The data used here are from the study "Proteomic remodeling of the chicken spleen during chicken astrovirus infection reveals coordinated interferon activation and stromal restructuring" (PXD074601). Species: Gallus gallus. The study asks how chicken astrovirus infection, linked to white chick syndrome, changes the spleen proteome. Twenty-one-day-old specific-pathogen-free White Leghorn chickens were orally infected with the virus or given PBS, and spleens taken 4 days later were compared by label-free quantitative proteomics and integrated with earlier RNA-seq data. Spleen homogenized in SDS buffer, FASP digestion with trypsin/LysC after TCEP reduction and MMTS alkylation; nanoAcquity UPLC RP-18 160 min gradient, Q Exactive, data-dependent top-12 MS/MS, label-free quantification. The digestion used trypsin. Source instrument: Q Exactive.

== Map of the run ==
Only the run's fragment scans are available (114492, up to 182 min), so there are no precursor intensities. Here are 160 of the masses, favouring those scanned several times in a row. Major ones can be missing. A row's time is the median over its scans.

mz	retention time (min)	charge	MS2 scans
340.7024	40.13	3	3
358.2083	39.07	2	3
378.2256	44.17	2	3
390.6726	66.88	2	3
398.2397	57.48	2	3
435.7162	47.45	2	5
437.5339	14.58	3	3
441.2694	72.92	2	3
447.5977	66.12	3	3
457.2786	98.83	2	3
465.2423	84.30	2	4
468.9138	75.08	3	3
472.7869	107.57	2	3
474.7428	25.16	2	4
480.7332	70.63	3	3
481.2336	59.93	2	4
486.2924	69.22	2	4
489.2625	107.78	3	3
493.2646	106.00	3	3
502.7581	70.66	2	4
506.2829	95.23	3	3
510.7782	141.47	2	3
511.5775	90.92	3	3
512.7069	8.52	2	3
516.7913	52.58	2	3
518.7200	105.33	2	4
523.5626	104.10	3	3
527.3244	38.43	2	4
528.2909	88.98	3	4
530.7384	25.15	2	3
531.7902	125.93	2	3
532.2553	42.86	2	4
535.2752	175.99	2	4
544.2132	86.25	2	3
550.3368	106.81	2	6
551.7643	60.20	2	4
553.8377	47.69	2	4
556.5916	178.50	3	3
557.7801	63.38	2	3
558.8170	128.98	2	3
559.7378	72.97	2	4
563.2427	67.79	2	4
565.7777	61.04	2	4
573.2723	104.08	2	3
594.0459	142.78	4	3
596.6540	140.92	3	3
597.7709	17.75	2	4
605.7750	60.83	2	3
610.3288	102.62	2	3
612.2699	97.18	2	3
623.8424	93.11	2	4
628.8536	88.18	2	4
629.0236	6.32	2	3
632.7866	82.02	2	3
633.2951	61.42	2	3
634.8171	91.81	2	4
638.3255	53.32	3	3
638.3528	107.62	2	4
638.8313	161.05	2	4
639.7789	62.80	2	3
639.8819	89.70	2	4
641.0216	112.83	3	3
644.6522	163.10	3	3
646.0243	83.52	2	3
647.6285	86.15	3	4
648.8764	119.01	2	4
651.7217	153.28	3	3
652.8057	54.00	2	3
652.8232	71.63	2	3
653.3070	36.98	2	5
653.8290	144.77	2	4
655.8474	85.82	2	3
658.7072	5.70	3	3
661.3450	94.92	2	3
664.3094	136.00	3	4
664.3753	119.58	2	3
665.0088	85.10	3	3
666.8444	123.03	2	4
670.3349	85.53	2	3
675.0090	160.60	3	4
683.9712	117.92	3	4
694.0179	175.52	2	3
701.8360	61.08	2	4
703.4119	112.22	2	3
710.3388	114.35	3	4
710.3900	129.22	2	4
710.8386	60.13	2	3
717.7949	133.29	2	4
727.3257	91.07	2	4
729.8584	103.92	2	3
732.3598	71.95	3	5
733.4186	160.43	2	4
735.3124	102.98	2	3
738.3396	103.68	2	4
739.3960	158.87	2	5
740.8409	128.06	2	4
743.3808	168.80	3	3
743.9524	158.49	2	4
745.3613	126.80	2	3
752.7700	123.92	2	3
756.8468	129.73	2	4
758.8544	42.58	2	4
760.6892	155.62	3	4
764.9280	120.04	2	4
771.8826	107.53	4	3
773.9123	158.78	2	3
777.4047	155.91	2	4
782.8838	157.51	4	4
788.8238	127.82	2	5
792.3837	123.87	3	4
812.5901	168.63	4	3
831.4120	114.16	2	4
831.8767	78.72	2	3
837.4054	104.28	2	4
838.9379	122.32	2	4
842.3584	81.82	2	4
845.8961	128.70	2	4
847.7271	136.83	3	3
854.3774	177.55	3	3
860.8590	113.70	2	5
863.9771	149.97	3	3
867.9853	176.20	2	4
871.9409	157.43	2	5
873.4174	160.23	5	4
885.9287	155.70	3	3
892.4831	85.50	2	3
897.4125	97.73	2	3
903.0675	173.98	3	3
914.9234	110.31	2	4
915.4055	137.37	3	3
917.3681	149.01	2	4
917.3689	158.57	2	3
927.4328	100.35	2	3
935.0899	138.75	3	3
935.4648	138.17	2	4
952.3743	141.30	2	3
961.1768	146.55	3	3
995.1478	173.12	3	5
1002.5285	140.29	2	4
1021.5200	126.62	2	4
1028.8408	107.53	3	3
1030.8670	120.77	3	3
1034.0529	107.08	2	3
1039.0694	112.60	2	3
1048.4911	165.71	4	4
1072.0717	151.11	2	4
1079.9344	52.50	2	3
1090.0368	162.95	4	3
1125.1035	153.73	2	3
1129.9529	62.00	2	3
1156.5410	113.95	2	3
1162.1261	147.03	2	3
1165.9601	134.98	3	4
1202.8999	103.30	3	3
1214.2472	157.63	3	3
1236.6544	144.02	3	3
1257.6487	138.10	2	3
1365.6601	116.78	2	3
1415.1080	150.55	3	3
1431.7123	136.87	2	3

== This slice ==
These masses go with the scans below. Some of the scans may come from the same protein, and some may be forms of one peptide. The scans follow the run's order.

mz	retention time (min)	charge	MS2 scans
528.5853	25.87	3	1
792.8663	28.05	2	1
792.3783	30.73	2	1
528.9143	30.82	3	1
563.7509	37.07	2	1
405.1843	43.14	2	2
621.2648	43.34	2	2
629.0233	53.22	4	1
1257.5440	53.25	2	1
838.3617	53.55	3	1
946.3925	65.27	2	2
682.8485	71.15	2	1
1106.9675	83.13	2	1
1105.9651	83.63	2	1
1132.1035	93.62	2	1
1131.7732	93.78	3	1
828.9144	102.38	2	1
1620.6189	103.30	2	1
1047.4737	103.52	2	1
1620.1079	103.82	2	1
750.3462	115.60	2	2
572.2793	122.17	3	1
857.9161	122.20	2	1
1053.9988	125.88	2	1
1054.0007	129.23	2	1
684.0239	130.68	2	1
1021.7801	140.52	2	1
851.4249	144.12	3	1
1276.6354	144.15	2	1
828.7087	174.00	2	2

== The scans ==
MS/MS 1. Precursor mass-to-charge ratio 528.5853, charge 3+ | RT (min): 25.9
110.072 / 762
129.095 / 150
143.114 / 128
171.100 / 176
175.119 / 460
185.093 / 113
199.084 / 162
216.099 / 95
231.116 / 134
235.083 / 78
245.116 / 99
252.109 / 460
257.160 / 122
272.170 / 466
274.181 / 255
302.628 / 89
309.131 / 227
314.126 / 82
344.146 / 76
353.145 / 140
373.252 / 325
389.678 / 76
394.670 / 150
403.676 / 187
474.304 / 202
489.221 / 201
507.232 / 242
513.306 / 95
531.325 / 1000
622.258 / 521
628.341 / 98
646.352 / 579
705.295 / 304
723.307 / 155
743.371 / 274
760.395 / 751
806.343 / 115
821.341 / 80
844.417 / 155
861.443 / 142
Best match: HNGPTDTTNDGTVVR (very strong)
What each peak is: 531.33 -> y5, 110.07 -> immonium H, 760.40 -> y7, 646.35 -> y6, 622.26 -> b6, 175.12 -> y1, 252.11 -> b2, 373.25 -> y3, 705.30 -> b7-H2O, 743.37 -> y7-NH3, 507.23 -> b5, 309.13 -> b3, 474.30 -> y4, 489.22 -> b5-H2O, 403.68 -> b8-H2O^2, 844.42 -> y8-NH3, 723.31 -> b7, 861.44 -> y8, 257.16 -> y2-NH3, 806.34 -> b8-H2O, 245.12 -> b5-H2O^2, 628.34 -> y6-H2O, 216.10 -> int(TN), 302.63 -> b6-H2O^2, 235.08 -> b2-NH3

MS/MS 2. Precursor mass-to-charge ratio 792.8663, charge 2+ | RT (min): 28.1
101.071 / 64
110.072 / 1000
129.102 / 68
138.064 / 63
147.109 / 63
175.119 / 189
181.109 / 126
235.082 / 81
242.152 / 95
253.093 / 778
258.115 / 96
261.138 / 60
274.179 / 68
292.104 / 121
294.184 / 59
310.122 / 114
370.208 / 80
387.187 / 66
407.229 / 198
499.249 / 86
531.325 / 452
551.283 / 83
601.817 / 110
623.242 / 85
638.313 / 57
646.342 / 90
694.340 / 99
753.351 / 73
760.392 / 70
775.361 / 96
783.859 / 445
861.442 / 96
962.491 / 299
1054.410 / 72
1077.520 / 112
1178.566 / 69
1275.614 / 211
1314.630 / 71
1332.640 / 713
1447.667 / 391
Relative to scan 1, the neutral mass is about 0.98 Da heavier. Shared peaks include that scan's y1, y5, y7 and y8. Shifted by that mass: that scan's b2 to 253.09, b6 to 623.24.
Best match: HN(deam)GPTDTTNDGTVVR (very strong)
What each peak is: 110.07 -> immonium H, 253.09 -> b2, 1332.64 -> y13, 531.33 -> y5, 783.86 -> parent-H2O^2, 1447.67 -> y14, 962.49 -> y9, 1275.61 -> y12, 175.12 -> y1, 292.10 -> b3-H2O, 1077.52 -> y10, 861.44 -> y8, 623.24 -> b6, 235.08 -> b2-H2O, 1054.41 -> b10, 1314.63 -> y13-H2O, 760.39 -> y7, 1178.57 -> y11, 638.31 -> y12^2

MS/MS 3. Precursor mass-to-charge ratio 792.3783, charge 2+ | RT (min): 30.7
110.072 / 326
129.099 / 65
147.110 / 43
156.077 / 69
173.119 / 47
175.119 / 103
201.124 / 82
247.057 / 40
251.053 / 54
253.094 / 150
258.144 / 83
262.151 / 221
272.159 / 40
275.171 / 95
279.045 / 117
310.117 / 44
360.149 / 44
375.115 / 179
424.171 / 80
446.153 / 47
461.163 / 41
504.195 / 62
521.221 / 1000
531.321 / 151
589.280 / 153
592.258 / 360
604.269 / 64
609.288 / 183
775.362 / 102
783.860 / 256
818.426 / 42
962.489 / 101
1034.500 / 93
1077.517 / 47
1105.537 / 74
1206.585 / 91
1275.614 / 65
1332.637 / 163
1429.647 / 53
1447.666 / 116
Relative to scan 2, the neutral mass is about 0.98 Da lighter. Shared peaks include that scan's y1, y5, y9, y10, y12 and y13.
Best match: HNGPTDTTNDGTVVR (strong)
What each peak is: 110.07 -> immonium H, 783.86 -> parent-NH3^2, 1332.64 -> y13, 531.32 -> y5, 175.12 -> y1, 962.49 -> y9, 258.14 -> int(GTV), 1275.61 -> y12, 1429.65 -> y14-NH3, 1077.52 -> y10

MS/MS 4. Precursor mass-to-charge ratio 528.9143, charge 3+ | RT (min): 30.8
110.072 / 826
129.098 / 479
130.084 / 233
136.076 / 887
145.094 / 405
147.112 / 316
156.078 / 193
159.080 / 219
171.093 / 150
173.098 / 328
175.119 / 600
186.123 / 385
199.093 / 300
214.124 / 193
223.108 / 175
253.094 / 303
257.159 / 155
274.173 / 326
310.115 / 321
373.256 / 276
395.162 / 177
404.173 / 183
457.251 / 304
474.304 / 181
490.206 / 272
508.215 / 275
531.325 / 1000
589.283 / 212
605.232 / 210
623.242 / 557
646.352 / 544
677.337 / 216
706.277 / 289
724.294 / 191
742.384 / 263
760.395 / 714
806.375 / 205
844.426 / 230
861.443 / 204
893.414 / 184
The same neutral mass as scan 2, at another charge, but 3 min later. The peaks in common include that scan's b2, b6, y1, y5, y7 and y8.
Best match: HN(deam)GPTDTTNDGTVVR (strong)
What each peak is: 531.33 -> y5, 110.07 -> immonium H, 760.40 -> y7, 175.12 -> y1, 623.24 -> b6, 646.35 -> y6, 310.12 -> b3, 253.09 -> b2, 706.28 -> b7-H2O, 373.26 -> y3, 508.22 -> b5, 490.21 -> b5-H2O, 742.38 -> y7-H2O, 605.23 -> b6-H2O, 861.44 -> y8, 724.29 -> b7, 474.30 -> y4, 257.16 -> y2-NH3

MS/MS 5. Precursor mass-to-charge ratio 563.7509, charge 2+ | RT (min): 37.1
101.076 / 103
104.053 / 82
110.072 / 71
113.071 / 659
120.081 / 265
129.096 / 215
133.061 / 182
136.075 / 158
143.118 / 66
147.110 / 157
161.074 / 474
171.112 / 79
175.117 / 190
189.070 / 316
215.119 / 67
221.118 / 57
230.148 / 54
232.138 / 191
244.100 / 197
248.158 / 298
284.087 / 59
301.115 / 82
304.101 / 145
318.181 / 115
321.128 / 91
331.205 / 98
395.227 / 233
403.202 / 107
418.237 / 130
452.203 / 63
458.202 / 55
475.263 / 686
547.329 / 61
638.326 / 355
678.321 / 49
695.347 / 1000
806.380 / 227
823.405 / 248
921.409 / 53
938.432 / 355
Best match: GMDQGYGSVGR (very strong)
What each peak is: 695.35 -> y7, 475.26 -> y5, 161.07 -> a2, 638.33 -> y6, 938.43 -> y9, 189.07 -> b2, 823.41 -> y8, 806.38 -> y8-NH3, 232.14 -> y2, 175.12 -> y1, 136.08 -> immonium Y, 304.10 -> b3, 418.24 -> y4, 403.20 -> y8-H2O^2, 331.21 -> y3, 104.05 -> immonium M, 301.12 -> int(DQG), 921.41 -> y9-NH3, 678.32 -> y7-NH3

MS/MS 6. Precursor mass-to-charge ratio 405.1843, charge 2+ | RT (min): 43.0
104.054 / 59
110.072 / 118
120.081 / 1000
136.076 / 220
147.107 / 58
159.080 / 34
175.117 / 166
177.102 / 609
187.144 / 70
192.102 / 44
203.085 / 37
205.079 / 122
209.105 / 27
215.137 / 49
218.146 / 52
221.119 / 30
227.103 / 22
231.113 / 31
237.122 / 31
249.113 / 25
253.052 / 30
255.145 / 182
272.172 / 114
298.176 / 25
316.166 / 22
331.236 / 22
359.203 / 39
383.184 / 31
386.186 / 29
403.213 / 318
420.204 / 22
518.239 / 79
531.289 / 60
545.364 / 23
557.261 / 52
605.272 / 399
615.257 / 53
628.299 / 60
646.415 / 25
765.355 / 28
Best match: GFSDMPR (very strong)
What each peak is: 120.08 -> immonium F, 177.10 -> a2, 605.27 -> y5, 403.21 -> y3, 255.15 -> y2-NH3, 175.12 -> y1, 272.17 -> y2, 518.24 -> y4, 104.05 -> immonium M, 386.19 -> y3-NH3
Probably mixed in: TGTITTFEHAHNMR [z=4] - 420.20 -> y3, 557.26 -> y4, 628.30 -> y5, 765.36 -> y6

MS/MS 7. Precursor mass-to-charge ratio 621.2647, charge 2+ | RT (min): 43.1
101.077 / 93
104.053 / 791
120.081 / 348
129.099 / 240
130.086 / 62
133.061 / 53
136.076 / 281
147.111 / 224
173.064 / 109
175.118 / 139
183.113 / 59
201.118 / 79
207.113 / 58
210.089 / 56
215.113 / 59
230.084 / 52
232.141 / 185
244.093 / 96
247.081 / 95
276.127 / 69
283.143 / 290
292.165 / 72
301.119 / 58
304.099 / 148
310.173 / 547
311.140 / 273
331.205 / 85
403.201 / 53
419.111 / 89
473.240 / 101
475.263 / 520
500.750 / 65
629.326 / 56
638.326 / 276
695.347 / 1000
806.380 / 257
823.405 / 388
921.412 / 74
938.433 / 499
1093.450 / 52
Compared with scan 5, this peptide measures about 115.03 Da heavier. Recurring here: that scan's y1, y2, y5, y6, y7, y8 and y9. Moved by the same mass: scan 5's b2 to 304.10 (b3 here).
Best match: DGMDQGYGSVGR (very strong)
What each peak is: 695.35 -> y7, 104.05 -> immonium M, 475.26 -> y5, 938.43 -> y9, 823.41 -> y8, 136.08 -> immonium Y, 638.33 -> y6, 806.38 -> y8-NH3, 232.14 -> y2, 304.10 -> b3, 175.12 -> y1, 244.09 -> int(DQ), 921.41 -> y9-NH3, 215.11 -> y2-NH3, 403.20 -> y8-H2O^2

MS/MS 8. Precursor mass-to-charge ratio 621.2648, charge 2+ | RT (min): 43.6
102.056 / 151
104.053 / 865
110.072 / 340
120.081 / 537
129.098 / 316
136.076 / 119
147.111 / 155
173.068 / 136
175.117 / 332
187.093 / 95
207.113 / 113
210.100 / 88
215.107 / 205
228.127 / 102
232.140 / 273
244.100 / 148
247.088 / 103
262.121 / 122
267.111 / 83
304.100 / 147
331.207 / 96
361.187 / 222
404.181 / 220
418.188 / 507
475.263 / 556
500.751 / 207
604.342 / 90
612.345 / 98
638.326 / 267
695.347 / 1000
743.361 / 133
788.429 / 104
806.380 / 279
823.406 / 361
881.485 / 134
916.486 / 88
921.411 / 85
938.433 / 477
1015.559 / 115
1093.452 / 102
The same precursor as scan 7. The peaks in common include scan 7's b3, y1, y2, y5, y6, y7, y8 and y9.
Best match: DGMDQGYGSVGR (very strong)
What each peak is: 695.35 -> y7, 104.05 -> immonium M, 475.26 -> y5, 938.43 -> y9, 823.41 -> y8, 175.12 -> y1, 806.38 -> y8-NH3, 232.14 -> y2, 638.33 -> y6, 304.10 -> b3, 136.08 -> immonium Y, 331.21 -> y3, 921.41 -> y9-NH3

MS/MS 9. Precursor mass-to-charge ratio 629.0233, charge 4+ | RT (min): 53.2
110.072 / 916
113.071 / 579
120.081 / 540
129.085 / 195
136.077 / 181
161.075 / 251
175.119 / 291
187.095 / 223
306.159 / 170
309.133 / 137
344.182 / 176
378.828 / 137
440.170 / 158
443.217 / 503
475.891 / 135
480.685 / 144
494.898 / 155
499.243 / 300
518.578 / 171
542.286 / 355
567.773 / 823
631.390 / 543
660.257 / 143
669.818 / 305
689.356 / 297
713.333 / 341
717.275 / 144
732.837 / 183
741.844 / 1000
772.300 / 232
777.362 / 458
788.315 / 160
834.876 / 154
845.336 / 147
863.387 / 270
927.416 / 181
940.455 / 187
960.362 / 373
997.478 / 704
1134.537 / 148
Best match: GMGGHGYGAGDAGSGFHGGGHFVHMR (very strong)
What each peak is: 741.84 -> y14^2, 110.07 -> immonium H, 567.77 -> y10^2, 997.48 -> y9, 120.08 -> immonium F, 443.22 -> y3, 777.36 -> y15^2, 960.36 -> b11, 542.29 -> y4, 713.33 -> y13^2, 669.82 -> y12^2, 499.24 -> y9^2, 689.36 -> y5, 175.12 -> y1, 863.39 -> y17^2, 161.08 -> a2, 940.46 -> y8, 732.84 -> y14-H2O^2, 136.08 -> immonium Y, 927.42 -> y19^2, 518.58 -> y15^3, 306.16 -> y2, 788.32 -> b9, 440.17 -> b5, 494.90 -> y14^3, 834.88 -> y16^2, 1134.54 -> y10, 845.34 -> b10, 480.69 -> b11^2, 717.28 -> b8, 660.26 -> b7, 475.89 -> y13^3

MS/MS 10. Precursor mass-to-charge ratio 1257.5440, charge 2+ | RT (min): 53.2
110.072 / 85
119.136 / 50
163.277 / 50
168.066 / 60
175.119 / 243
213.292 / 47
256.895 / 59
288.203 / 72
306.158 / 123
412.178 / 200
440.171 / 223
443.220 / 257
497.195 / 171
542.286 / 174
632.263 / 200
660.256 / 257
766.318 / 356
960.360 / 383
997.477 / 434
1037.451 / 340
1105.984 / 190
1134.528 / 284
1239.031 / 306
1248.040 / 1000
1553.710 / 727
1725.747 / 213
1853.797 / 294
Best match: GMGGHGYGAGDAGSGFHGGGHFVHMR picked at isotope +1 (strong)
What each peak is: 1248.04 -> parent-H2O^2, 1553.71 -> y15, 997.48 -> y9, 960.36 -> b11, 1037.45 -> y21^2, 1853.80 -> y19, 1134.53 -> y10, 660.26 -> b7, 443.22 -> y3, 175.12 -> y1, 440.17 -> b5, 1725.75 -> y17, 412.18 -> a5, 632.26 -> a7, 1105.98 -> y22^2, 542.29 -> y4, 497.20 -> b6, 306.16 -> y2, 110.07 -> immonium H

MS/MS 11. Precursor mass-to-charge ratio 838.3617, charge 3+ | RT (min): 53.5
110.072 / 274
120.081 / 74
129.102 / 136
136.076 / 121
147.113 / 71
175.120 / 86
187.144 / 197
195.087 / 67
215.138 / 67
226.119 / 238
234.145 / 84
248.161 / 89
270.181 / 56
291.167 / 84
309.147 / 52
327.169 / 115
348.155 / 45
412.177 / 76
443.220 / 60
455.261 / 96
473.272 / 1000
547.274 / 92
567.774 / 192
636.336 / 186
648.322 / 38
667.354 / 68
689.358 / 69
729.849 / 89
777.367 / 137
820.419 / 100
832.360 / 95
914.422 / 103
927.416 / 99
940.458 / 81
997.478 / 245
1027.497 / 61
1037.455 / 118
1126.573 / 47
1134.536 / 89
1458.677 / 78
Same neutral mass as scan 9, in a different charge state and at about the same time. Recurring here: scan 9's y3, y5, y8, y9, y10, y10^2, y15^2 and y19^2.
Best match: GMGGHGYGAGDAGSGFHGGGHFVHMR (strong)
What each peak is: 110.07 -> immonium H, 997.48 -> y9, 567.77 -> y10^2, 777.37 -> y15^2, 136.08 -> immonium Y, 1037.46 -> y21^2, 927.42 -> y19^2, 832.36 -> parent-H2O^3, 1134.54 -> y10, 175.12 -> y1, 940.46 -> y8, 120.08 -> immonium F, 689.36 -> y5, 443.22 -> y3

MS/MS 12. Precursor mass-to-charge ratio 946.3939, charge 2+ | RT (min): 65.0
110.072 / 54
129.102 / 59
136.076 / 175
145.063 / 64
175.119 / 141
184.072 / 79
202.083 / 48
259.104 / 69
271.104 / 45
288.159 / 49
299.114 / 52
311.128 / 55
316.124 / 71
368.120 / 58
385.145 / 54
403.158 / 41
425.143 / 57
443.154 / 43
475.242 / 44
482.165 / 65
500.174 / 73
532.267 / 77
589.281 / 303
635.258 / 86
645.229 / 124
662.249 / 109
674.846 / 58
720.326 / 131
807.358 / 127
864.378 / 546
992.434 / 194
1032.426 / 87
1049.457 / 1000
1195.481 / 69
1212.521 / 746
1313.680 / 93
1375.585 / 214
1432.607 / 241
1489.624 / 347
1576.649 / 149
Best match: GSGNSGGYYGQGSMGGGGWR (very strong)
What each peak is: 1049.46 -> y11, 1212.52 -> y12, 864.38 -> y9, 1489.62 -> y15, 589.28 -> y6, 1432.61 -> y14, 1375.59 -> y13, 992.43 -> y10, 136.08 -> immonium Y, 1576.65 -> y16, 175.12 -> y1, 720.33 -> y7, 807.36 -> y8, 662.25 -> b8-H2O, 1032.43 -> y11-NH3, 184.07 -> b3-H2O, 532.27 -> y5, 500.17 -> b7-NH3, 316.12 -> b4, 259.10 -> int(SGN), 1195.48 -> y12-NH3, 145.06 -> b2, 385.15 -> b5-H2O, 202.08 -> b3, 475.24 -> y4, 443.15 -> b6-NH3, 403.16 -> b5

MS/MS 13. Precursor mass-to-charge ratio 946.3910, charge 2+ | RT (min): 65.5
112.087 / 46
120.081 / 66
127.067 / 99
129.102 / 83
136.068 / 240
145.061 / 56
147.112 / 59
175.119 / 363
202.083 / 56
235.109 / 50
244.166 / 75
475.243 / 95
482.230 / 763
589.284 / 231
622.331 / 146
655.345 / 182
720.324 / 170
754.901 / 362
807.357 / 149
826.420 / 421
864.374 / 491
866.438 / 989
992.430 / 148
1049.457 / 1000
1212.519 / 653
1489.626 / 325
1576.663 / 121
The same precursor as scan 12. The peaks in common include that scan's y7, y8, y9, y10, y11, y12, y15 and y16.
Best match: GSGNSGGYYGQGSMGGGGWR (very strong)
What each peak is: 1049.46 -> y11, 1212.52 -> y12, 864.37 -> y9, 175.12 -> y1, 1489.63 -> y15, 589.28 -> y6, 720.32 -> y7, 807.36 -> y8, 992.43 -> y10, 1576.66 -> y16, 475.24 -> y4, 145.06 -> b2, 202.08 -> b3, 112.09 -> immonium R-NH3

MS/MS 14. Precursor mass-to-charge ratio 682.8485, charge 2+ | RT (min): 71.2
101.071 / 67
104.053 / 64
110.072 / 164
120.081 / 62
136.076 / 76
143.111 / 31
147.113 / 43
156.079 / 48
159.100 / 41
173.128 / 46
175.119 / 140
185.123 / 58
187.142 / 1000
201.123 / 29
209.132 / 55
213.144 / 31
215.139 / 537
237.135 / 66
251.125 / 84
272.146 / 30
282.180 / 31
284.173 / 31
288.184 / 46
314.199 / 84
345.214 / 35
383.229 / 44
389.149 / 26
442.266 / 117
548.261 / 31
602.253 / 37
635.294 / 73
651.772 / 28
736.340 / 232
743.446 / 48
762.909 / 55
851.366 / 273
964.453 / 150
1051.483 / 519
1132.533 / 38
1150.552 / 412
Best match: TIVSLDTSQMNR (very strong)
What each peak is: 187.14 -> a2, 215.14 -> b2, 1051.48 -> y9, 1150.55 -> y10, 851.37 -> y7, 736.34 -> y6, 964.45 -> y8, 175.12 -> y1, 635.29 -> y5, 101.07 -> immonium Q, 104.05 -> immonium M, 173.13 -> int(SL-CO), 383.23 -> b4-H2O, 1132.53 -> y10-H2O, 548.26 -> y4, 201.12 -> int(SL)

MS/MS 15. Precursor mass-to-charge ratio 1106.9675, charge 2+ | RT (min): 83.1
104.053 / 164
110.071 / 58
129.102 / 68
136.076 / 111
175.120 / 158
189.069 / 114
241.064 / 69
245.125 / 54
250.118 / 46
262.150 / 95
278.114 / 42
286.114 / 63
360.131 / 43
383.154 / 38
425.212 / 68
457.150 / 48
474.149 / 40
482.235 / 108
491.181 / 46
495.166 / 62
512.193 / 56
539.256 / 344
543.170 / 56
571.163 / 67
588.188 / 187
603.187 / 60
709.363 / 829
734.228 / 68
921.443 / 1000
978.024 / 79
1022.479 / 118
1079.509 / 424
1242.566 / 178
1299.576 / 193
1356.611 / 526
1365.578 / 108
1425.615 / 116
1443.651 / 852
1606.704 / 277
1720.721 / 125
Best match: MGMGNNYSGGYGTPDGLGGYSR picked at isotope +2 (very strong)
What each peak is: 921.44 -> y9, 1443.65 -> y15, 709.36 -> y7, 1356.61 -> y14, 1079.51 -> y11, 539.26 -> y5, 1606.70 -> y16, 1299.58 -> y13, 588.19 -> b6-NH3, 1242.57 -> y12, 104.05 -> immonium M, 175.12 -> y1, 1022.48 -> y10, 1425.62 -> y15-H2O, 189.07 -> b2, 136.08 -> immonium Y, 482.24 -> y4, 262.15 -> y2, 425.21 -> y3, 286.11 -> int(GNN), 245.13 -> y2-NH3, 491.18 -> b5, 250.12 -> int(NY-CO), 360.13 -> int(GMGN), 278.11 -> int(NY), 474.15 -> b5-NH3

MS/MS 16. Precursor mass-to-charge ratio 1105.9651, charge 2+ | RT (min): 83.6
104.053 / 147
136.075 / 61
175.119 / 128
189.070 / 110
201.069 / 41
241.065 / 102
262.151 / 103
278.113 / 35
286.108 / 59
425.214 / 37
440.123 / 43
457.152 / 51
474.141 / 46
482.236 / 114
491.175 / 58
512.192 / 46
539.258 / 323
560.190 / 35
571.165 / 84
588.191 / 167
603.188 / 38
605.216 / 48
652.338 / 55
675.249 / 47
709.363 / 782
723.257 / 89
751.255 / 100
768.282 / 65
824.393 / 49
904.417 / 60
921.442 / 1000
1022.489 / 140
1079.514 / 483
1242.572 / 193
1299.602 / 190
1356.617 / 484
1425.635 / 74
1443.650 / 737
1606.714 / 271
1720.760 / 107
Best match: MGMGNNYSGGYGTPDGLGGYSR (very strong)
What each peak is: 921.44 -> y9, 709.36 -> y7, 1443.65 -> y15, 1356.62 -> y14, 1079.51 -> y11, 539.26 -> y5, 1606.71 -> y16, 1242.57 -> y12, 1299.60 -> y13, 588.19 -> b6-NH3, 104.05 -> immonium M, 1022.49 -> y10, 175.12 -> y1, 482.24 -> y4, 189.07 -> b2, 1720.76 -> y17, 262.15 -> y2, 751.26 -> b7-NH3, 1425.64 -> y15-H2O, 768.28 -> b7, 136.08 -> immonium Y, 904.42 -> y9-NH3, 491.18 -> b5, 652.34 -> y6, 824.39 -> y8, 605.22 -> b6, 425.21 -> y3, 278.11 -> int(NY)

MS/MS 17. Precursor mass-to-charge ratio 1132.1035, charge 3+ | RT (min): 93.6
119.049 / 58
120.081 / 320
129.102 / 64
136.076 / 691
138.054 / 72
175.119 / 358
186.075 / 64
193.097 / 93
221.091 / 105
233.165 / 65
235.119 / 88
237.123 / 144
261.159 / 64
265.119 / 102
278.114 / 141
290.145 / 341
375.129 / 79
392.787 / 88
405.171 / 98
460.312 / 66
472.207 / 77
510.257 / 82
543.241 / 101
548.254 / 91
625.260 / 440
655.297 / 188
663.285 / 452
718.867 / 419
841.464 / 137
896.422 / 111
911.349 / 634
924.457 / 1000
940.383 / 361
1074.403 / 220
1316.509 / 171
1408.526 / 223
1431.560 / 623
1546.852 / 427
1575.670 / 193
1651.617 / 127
Best match: RGGGGYDGGYGGFDDYGGYNNYGYGNDGYDDR picked at isotope +1 (moderate); RGGGGYDGGYGGFDDYGGYN(deam)NYGYGNDGYDDR (very weak)
A deamidated peptide is hard to tell from a heavier isotope of the unmodified one.
What each peak is (top candidate): 136.08 -> immonium Y, 911.35 -> y8, 1431.56 -> b15, 663.29 -> b7, 625.26 -> y5, 940.38 -> b10, 175.12 -> y1, 290.15 -> y2, 120.08 -> immonium F, 1408.53 -> y12, 1074.40 -> y9, 1316.51 -> b14, 278.11 -> int(YN), 1651.62 -> b17, 221.09 -> int(GY), 405.17 -> y3, 193.10 -> int(GY-CO), 548.25 -> b6

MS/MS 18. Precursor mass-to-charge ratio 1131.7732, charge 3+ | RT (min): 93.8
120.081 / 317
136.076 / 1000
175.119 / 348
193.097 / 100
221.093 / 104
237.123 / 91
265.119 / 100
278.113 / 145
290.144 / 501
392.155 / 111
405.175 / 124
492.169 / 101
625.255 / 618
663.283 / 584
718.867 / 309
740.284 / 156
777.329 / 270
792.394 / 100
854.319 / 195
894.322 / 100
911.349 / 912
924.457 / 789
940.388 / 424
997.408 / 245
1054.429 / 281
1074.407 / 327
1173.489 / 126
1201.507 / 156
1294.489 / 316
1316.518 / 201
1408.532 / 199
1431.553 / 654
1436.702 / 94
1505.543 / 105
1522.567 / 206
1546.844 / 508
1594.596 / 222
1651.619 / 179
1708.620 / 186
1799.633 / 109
Best match: RGGGGYDGGYGGFDDYGGYNNYGYGNDGYDDR (very strong)
What each peak is: 136.08 -> immonium Y, 911.35 -> y8, 1431.55 -> b15, 625.26 -> y5, 663.28 -> b7, 290.14 -> y2, 940.39 -> b10, 175.12 -> y1, 1074.41 -> y9, 120.08 -> immonium F, 1294.49 -> y11, 1054.43 -> b12, 777.33 -> b9, 997.41 -> b11, 1594.60 -> b16, 1522.57 -> y13, 1316.52 -> b14, 1408.53 -> y12, 854.32 -> y7, 1651.62 -> b17, 740.28 -> y6, 1201.51 -> b13, 278.11 -> int(YN), 405.18 -> y3, 392.16 -> int(YNN), 1505.54 -> y13-NH3, 221.09 -> int(GY), 894.32 -> y8-NH3, 193.10 -> b5^2

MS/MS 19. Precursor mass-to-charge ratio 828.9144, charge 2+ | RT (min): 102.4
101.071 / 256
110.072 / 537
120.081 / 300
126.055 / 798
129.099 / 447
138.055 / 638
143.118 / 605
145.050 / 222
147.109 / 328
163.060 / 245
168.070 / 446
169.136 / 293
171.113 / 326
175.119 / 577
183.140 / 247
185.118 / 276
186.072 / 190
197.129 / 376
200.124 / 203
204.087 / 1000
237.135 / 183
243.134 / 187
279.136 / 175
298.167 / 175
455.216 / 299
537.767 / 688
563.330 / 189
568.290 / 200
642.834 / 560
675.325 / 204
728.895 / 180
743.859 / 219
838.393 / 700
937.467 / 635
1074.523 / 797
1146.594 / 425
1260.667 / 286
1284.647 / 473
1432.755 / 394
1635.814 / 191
Best match: GISDPIHVYEEIER (very strong)
What each peak is: 1074.52 -> y8, 838.39 -> y6, 537.77 -> y8^2, 937.47 -> y7, 143.12 -> a2, 175.12 -> y1, 642.83 -> y10^2, 110.07 -> immonium H, 1284.65 -> y10, 171.11 -> b2, 743.86 -> y12^2, 675.33 -> y5, 243.13 -> int(EI), 237.14 -> int(HV)

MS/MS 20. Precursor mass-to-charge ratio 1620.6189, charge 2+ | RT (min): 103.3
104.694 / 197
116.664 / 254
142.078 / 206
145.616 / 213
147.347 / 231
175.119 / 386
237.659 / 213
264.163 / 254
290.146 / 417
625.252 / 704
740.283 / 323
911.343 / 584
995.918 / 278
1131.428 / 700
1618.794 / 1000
Best match: GGGGYDGGYGGFDDYGGYNNYGYGNDGYDDR picked at isotope +3 (weak)
What each peak is: 625.25 -> y5, 1131.43 -> y10, 911.34 -> y8, 290.15 -> y2, 175.12 -> y1, 740.28 -> y6

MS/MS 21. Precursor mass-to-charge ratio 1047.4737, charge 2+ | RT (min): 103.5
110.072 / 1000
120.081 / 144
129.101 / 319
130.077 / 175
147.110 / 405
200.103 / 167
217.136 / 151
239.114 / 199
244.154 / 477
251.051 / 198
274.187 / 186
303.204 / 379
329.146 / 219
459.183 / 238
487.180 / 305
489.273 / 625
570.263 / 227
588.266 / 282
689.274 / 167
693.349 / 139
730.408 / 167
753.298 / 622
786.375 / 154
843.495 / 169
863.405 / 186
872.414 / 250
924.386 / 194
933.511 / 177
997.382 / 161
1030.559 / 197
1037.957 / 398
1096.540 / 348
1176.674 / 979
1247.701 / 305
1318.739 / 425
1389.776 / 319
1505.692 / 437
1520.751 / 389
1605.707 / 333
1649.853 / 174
Best match: TC(mmts)VHTFFDHQDQVWGVK picked at isotope +1 (very strong)
What each peak is: 110.07 -> immonium H, 489.27 -> y4, 753.30 -> b12^2, 1505.69 -> y12, 147.11 -> y1, 1037.96 -> parent-H2O^2, 303.20 -> y3, 1096.54 -> y9, 129.10 -> y1-H2O, 487.18 -> b4, 872.41 -> y14^2, 459.18 -> a4, 239.11 -> int(HT), 251.05 -> b2, 924.39 -> b15^2, 863.41 -> y14-H2O^2, 689.27 -> b11^2, 997.38 -> b8, 120.08 -> immonium F

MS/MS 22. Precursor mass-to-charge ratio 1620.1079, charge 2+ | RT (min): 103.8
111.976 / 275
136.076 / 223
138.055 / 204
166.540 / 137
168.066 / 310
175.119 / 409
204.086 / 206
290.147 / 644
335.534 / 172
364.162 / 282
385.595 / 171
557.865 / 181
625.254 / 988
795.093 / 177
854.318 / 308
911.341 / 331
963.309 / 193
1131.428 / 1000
Best match: GGGGYDGGYGGFDDYGGYNNYGYGNDGYDDR picked at isotope +2 (weak)
What each peak is: 1131.43 -> y10, 625.25 -> y5, 290.15 -> y2, 175.12 -> y1, 911.34 -> y8, 854.32 -> y7, 136.08 -> immonium Y

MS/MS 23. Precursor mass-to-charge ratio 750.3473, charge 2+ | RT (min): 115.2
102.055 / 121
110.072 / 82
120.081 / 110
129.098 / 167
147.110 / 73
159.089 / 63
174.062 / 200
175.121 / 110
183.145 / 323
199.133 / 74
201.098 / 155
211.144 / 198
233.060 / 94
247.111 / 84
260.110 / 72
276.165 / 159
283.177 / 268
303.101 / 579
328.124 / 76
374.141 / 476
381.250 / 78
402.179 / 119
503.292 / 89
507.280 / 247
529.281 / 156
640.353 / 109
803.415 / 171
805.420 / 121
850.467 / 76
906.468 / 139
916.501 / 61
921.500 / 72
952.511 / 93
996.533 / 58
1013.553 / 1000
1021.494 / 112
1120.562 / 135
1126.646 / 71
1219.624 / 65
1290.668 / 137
Best match: C(mmts)TAEQALQSDFLK (strong)
What each peak is: 102.06 -> immonium E, 120.08 -> immonium F, 850.47 -> y7, 147.11 -> y1, 921.50 -> y8

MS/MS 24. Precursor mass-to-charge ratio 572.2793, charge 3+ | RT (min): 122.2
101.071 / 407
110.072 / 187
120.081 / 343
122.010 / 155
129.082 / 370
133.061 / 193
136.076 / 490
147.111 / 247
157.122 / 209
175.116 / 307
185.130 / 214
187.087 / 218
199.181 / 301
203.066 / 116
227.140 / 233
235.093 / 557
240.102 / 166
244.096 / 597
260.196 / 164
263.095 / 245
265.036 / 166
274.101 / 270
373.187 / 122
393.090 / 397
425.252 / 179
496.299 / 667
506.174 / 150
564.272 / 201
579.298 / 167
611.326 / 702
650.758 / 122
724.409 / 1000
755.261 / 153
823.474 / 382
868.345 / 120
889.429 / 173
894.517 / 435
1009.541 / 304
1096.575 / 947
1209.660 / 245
Best match: IC(mmts)DQISDAVLDAHLR (very strong)
What each peak is: 724.41 -> y6, 1096.58 -> y10, 611.33 -> y5, 496.30 -> y4, 235.09 -> a2, 894.52 -> y8, 101.07 -> immonium Q, 393.09 -> int(C(mmts)DQ), 823.47 -> y7, 1009.54 -> y9, 274.10 -> int(SDA), 1209.66 -> y11, 110.07 -> immonium H, 506.17 -> b4, 203.07 -> int(SD)

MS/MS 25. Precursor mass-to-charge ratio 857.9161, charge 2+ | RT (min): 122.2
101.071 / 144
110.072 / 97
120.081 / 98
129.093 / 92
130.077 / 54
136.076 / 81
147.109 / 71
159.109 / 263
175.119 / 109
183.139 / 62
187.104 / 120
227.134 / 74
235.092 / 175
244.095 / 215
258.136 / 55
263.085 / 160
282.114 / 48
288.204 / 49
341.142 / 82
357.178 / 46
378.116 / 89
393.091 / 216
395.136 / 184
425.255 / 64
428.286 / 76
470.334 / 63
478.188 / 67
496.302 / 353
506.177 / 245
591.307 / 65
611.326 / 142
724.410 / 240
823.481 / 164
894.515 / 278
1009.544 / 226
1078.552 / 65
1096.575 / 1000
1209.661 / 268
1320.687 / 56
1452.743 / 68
Same neutral mass as scan 24, in a different charge state and at about the same time. The peaks in common include that scan's y4, y5, y6, y7, y8, y9, y10 and y11.
Best match: IC(mmts)DQISDAVLDAHLR (very strong)
What each peak is: 1096.58 -> y10, 496.30 -> y4, 894.52 -> y8, 1209.66 -> y11, 506.18 -> b4, 724.41 -> y6, 1009.54 -> y9, 393.09 -> int(C(mmts)DQ), 244.10 -> int(DQ), 235.09 -> a2, 823.48 -> y7, 263.09 -> b2, 101.07 -> immonium Q, 611.33 -> y5, 175.12 -> y1, 110.07 -> immonium H, 378.12 -> b3, 1452.74 -> y13, 1320.69 -> y12-NH3, 288.20 -> y2, 357.18 -> int(DQI)

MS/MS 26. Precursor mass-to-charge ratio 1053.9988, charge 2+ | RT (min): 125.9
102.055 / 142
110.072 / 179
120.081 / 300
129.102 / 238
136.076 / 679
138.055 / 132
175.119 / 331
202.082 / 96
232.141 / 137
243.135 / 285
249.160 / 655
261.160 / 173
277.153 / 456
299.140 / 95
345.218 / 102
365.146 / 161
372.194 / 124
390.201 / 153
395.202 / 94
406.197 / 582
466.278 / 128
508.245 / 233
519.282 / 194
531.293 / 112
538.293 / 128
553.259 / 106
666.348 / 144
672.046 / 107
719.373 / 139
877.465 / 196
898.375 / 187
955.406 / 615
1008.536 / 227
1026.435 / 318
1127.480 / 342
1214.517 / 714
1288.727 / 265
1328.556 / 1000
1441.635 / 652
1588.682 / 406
Best match: YIELFLNSTAGGGSGMGGYGR (very strong)
What each peak is: 1328.56 -> y15, 1214.52 -> y14, 136.08 -> immonium Y, 249.16 -> a2, 1441.64 -> y16, 955.41 -> y11, 406.20 -> b3, 277.15 -> b2, 1127.48 -> y13, 175.12 -> y1, 1026.44 -> y12, 120.08 -> immonium F, 243.14 -> int(IE), 519.28 -> b4, 898.38 -> y10, 261.16 -> int(LF), 390.20 -> int(ELF), 666.35 -> b5, 102.06 -> immonium E, 232.14 -> y2, 202.08 -> int(NS), 395.20 -> y3

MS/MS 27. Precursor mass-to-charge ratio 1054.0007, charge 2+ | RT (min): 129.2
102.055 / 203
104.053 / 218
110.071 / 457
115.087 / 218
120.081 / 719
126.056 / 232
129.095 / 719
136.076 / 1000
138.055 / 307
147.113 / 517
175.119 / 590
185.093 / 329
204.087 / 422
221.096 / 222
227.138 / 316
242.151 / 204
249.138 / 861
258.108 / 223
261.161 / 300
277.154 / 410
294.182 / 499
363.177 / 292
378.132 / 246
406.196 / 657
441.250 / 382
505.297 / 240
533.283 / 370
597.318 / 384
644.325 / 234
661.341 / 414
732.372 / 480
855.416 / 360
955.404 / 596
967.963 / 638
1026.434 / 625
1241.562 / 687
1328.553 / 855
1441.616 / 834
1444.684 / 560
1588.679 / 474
The same precursor as scan 26, but 3 min later. The peaks in common include scan 26's b2, b3, y1, y11, y12 and y15.
Best match: YIELFLNSTAGGGSGMGGYGR (strong)
What each peak is: 136.08 -> immonium Y, 1328.55 -> y15, 120.08 -> immonium F, 406.20 -> b3, 1026.43 -> y12, 955.40 -> y11, 175.12 -> y1, 277.15 -> b2, 104.05 -> immonium M, 102.06 -> immonium E

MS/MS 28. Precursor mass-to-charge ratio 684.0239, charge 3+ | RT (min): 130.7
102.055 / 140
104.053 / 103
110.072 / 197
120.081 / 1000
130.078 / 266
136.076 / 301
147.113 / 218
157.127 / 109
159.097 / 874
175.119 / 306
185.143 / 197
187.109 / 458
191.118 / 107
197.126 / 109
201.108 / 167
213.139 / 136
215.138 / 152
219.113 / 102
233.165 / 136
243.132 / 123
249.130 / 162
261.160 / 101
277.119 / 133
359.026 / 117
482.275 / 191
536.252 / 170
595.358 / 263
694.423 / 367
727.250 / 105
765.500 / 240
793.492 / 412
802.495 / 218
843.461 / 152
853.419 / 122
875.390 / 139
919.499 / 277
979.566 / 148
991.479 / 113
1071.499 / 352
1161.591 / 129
Best match: RIPDIVVWPVC(mmts)HEDVVK (very strong)
What each peak is: 793.49 -> b7, 694.42 -> b6, 1071.50 -> y9, 175.12 -> b3-H2O^2, 595.36 -> b5, 765.50 -> a7, 147.11 -> y1, 110.07 -> immonium H, 482.28 -> b4, 536.25 -> y9^2, 979.57 -> b8, 102.06 -> immonium E, 875.39 -> y7, 853.42 -> b14^2, 727.25 -> int(PVC(mmts)HED)

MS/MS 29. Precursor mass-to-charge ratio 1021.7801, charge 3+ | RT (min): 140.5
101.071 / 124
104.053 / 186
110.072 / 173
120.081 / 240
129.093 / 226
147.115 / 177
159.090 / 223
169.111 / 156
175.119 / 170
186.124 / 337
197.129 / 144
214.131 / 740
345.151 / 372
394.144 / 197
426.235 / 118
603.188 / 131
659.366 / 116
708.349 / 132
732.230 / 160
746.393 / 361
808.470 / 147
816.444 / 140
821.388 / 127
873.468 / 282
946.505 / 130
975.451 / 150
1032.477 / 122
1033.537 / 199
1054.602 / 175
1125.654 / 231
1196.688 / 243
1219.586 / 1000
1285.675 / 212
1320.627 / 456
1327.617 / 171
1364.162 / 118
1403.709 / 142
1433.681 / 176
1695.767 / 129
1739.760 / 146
Best match: QLSESGFC(mmts)TGHEPDSMEFSSLGGWVATR picked at isotope +2 (weak)
What each peak is: 746.39 -> y7, 120.08 -> immonium F, 159.09 -> immonium W, 1033.54 -> y10, 104.05 -> immonium M, 110.07 -> immonium H, 175.12 -> y1, 946.51 -> y9, 101.07 -> a1

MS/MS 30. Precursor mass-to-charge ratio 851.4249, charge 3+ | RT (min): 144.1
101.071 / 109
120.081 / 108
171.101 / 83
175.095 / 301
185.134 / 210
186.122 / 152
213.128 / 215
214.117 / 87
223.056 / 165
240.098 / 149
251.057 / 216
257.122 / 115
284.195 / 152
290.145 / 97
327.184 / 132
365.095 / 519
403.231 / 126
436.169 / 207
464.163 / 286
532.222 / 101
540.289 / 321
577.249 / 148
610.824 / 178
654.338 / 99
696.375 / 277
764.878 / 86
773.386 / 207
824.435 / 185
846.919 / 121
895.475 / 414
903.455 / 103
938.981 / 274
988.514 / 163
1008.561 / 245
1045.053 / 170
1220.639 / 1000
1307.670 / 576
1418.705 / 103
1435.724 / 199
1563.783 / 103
Best match: TC(mmts)NVLVALEQQSPDIAQGVHLDR (very strong)
What each peak is: 1220.64 -> y11, 1307.67 -> y12, 365.10 -> b3, 895.48 -> y8, 540.29 -> y4, 464.16 -> b4, 696.38 -> y6, 938.98 -> y17^2, 1008.56 -> y9, 436.17 -> a4, 773.39 -> y14-H2O^2, 1435.72 -> y13, 824.44 -> y7, 610.82 -> y11^2, 1045.05 -> y19^2, 223.06 -> a2, 988.51 -> y18^2, 186.12 -> int(NV-CO), 284.20 -> int(LVA), 577.25 -> b5, 403.23 -> y3, 846.92 -> y15^2, 257.12 -> int(QQ), 101.07 -> immonium Q, 1563.78 -> y14, 1418.71 -> y13-NH3, 903.46 -> y16^2, 654.34 -> y12^2, 290.15 -> y2, 214.12 -> int(NV)

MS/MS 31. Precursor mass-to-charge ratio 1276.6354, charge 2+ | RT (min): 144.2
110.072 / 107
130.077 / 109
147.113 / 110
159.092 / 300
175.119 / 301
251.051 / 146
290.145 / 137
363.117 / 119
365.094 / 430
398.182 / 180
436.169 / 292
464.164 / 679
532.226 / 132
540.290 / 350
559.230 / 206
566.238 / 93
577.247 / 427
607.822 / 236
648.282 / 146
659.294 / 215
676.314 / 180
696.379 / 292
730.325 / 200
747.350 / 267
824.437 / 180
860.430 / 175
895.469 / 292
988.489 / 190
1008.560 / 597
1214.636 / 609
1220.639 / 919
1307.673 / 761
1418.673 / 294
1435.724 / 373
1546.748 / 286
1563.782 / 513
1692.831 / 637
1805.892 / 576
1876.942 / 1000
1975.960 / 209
Same neutral mass as scan 30, at another charge and at about the same time. Shared peaks include scan 30's y6, y7, y8, y9, y11, y12, y13 and y14.
Best match: TC(mmts)NVLVALEQQSPDIAQGVHLDR (very strong)
What each peak is: 1876.94 -> y17, 1220.64 -> y11, 1307.67 -> y12, 464.16 -> b4, 1692.83 -> y15, 1008.56 -> y9, 1805.89 -> y16, 1563.78 -> y14, 365.09 -> b3, 577.25 -> b5, 1435.72 -> y13, 540.29 -> y4, 175.12 -> y1, 436.17 -> a4, 696.38 -> y6, 895.47 -> y8, 1546.75 -> y14-NH3, 747.35 -> b7, 659.29 -> b6-NH3, 559.23 -> b5-H2O, 730.33 -> b7-NH3, 676.31 -> b6, 824.44 -> y7, 860.43 -> b8, 251.05 -> b2, 290.15 -> y2, 363.12 -> int(C(mmts)NV), 110.07 -> immonium H

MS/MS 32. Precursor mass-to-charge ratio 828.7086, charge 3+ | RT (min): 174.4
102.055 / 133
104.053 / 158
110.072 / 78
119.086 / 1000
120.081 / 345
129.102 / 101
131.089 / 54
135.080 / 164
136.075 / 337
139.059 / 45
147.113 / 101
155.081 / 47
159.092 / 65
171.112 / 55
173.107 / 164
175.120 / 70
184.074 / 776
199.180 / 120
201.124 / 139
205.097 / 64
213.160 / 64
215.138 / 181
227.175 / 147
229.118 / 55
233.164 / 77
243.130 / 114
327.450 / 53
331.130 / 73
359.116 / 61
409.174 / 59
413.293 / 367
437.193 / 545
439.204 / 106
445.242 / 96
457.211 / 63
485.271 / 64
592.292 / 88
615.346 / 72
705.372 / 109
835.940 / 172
Best match: unidentified

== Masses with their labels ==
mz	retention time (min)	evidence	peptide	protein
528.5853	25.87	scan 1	HNGPTDTTNDGTVVR	RRM domain-containing protein (Q5F3D2)
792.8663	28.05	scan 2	HN(deam)GPTDTTNDGTVVR	RRM domain-containing protein (Q5F3D2)
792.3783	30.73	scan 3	HNGPTDTTNDGTVVR	RRM domain-containing protein (Q5F3D2)
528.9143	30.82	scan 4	HN(deam)GPTDTTNDGTVVR	RRM domain-containing protein (Q5F3D2)
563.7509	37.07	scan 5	GMDQGYGSVGR	RRM domain-containing protein (Q5F3D2)
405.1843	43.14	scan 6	GFSDMPR	RRM domain-containing protein (Q5F3D2)
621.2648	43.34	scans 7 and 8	DGMDQGYGSVGR	RRM domain-containing protein (Q5F3D2)
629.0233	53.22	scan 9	GMGGHGYGAGDAGSGFHGGGHFVHMR	RRM domain-containing protein (Q5F3D2)
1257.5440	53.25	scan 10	GMGGHGYGAGDAGSGFHGGGHFVHMR picked at isotope +1	RRM domain-containing protein (Q5F3D2)
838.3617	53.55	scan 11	GMGGHGYGAGDAGSGFHGGGHFVHMR	RRM domain-containing protein (Q5F3D2)
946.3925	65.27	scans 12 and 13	GSGNSGGYYGQGSMGGGGWR	RRM domain-containing protein (Q5F3D2)
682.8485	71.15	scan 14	TIVSLDTSQMNR	AGPS
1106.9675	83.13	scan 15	MGMGNNYSGGYGTPDGLGGYSR picked at isotope +2	RRM domain-containing protein (Q5F3D2)
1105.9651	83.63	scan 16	MGMGNNYSGGYGTPDGLGGYSR	RRM domain-containing protein (Q5F3D2)
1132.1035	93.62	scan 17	RGGGGYDGGYGGFDDYGGYNNYGYGNDGYDDR picked at isotope +1 (uncertain)	RRM domain-containing protein (Q5F3D2)
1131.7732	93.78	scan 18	RGGGGYDGGYGGFDDYGGYNNYGYGNDGYDDR	RRM domain-containing protein (Q5F3D2)
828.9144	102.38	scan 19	GISDPIHVYEEIER	AGPS
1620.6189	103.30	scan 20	GGGGYDGGYGGFDDYGGYNNYGYGNDGYDDR picked at isotope +3 (uncertain)	RRM domain-containing protein (Q5F3D2), if the peptide is right
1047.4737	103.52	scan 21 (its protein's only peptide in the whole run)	TC(mmts)VHTFFDHQDQVWGVK picked at isotope +1	SKIC8 (rests on one peptide)
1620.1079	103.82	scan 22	GGGGYDGGYGGFDDYGGYNNYGYGNDGYDDR picked at isotope +2 (uncertain)	RRM domain-containing protein (Q5F3D2), if the peptide is right
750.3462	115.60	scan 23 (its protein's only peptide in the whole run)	C(mmts)TAEQALQSDFLK	CDK12 (rests on one peptide)
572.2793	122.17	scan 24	IC(mmts)DQISDAVLDAHLR	MAT2L2
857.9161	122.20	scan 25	IC(mmts)DQISDAVLDAHLR	MAT2L2
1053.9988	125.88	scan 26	YIELFLNSTAGGGSGMGGYGR	RRM domain-containing protein (Q5F3D2)
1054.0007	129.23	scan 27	YIELFLNSTAGGGSGMGGYGR	RRM domain-containing protein (Q5F3D2)
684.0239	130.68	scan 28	RIPDIVVWPVC(mmts)HEDVVK	AGPS
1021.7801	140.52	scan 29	QLSESGFC(mmts)TGHEPDSMEFSSLGGWVATR picked at isotope +2 (uncertain)	AGPS, if the peptide is right
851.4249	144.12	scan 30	TC(mmts)NVLVALEQQSPDIAQGVHLDR	MAT2L2
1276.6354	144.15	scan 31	TC(mmts)NVLVALEQQSPDIAQGVHLDR	MAT2L2
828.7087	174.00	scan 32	unlabelled	-

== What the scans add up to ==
- Scans 1, 2, 3, 4, 5, 6, 7, 8, 9, 10, 11, 12, 13, 15, 16, 17, 18, 26 and 27: 9 peptides of RRM domain-containing protein (RCJMB04_21b18, Q5F3D2). These scans cover residues 7-21, 100-106, 141-172, 178-203 and 265-339 of its 342 residues. Scans 20 and 22 may belong here too.
- Scans 14, 19 and 28: 3 peptides of Alkylglycerone-phosphate synthase (AGPS, F1P5J7). These scans cover residues 182-198, 232-243 and 565-578 of its 636 residues. Scan 29 may belong here too.
- Scans 24, 25, 30 and 31: 2 peptides of S-adenosylmethionine synthase (MAT2L2, A0A8V0ZC18). These scans cover residues 33-47 and 103-125 of its 393 residues.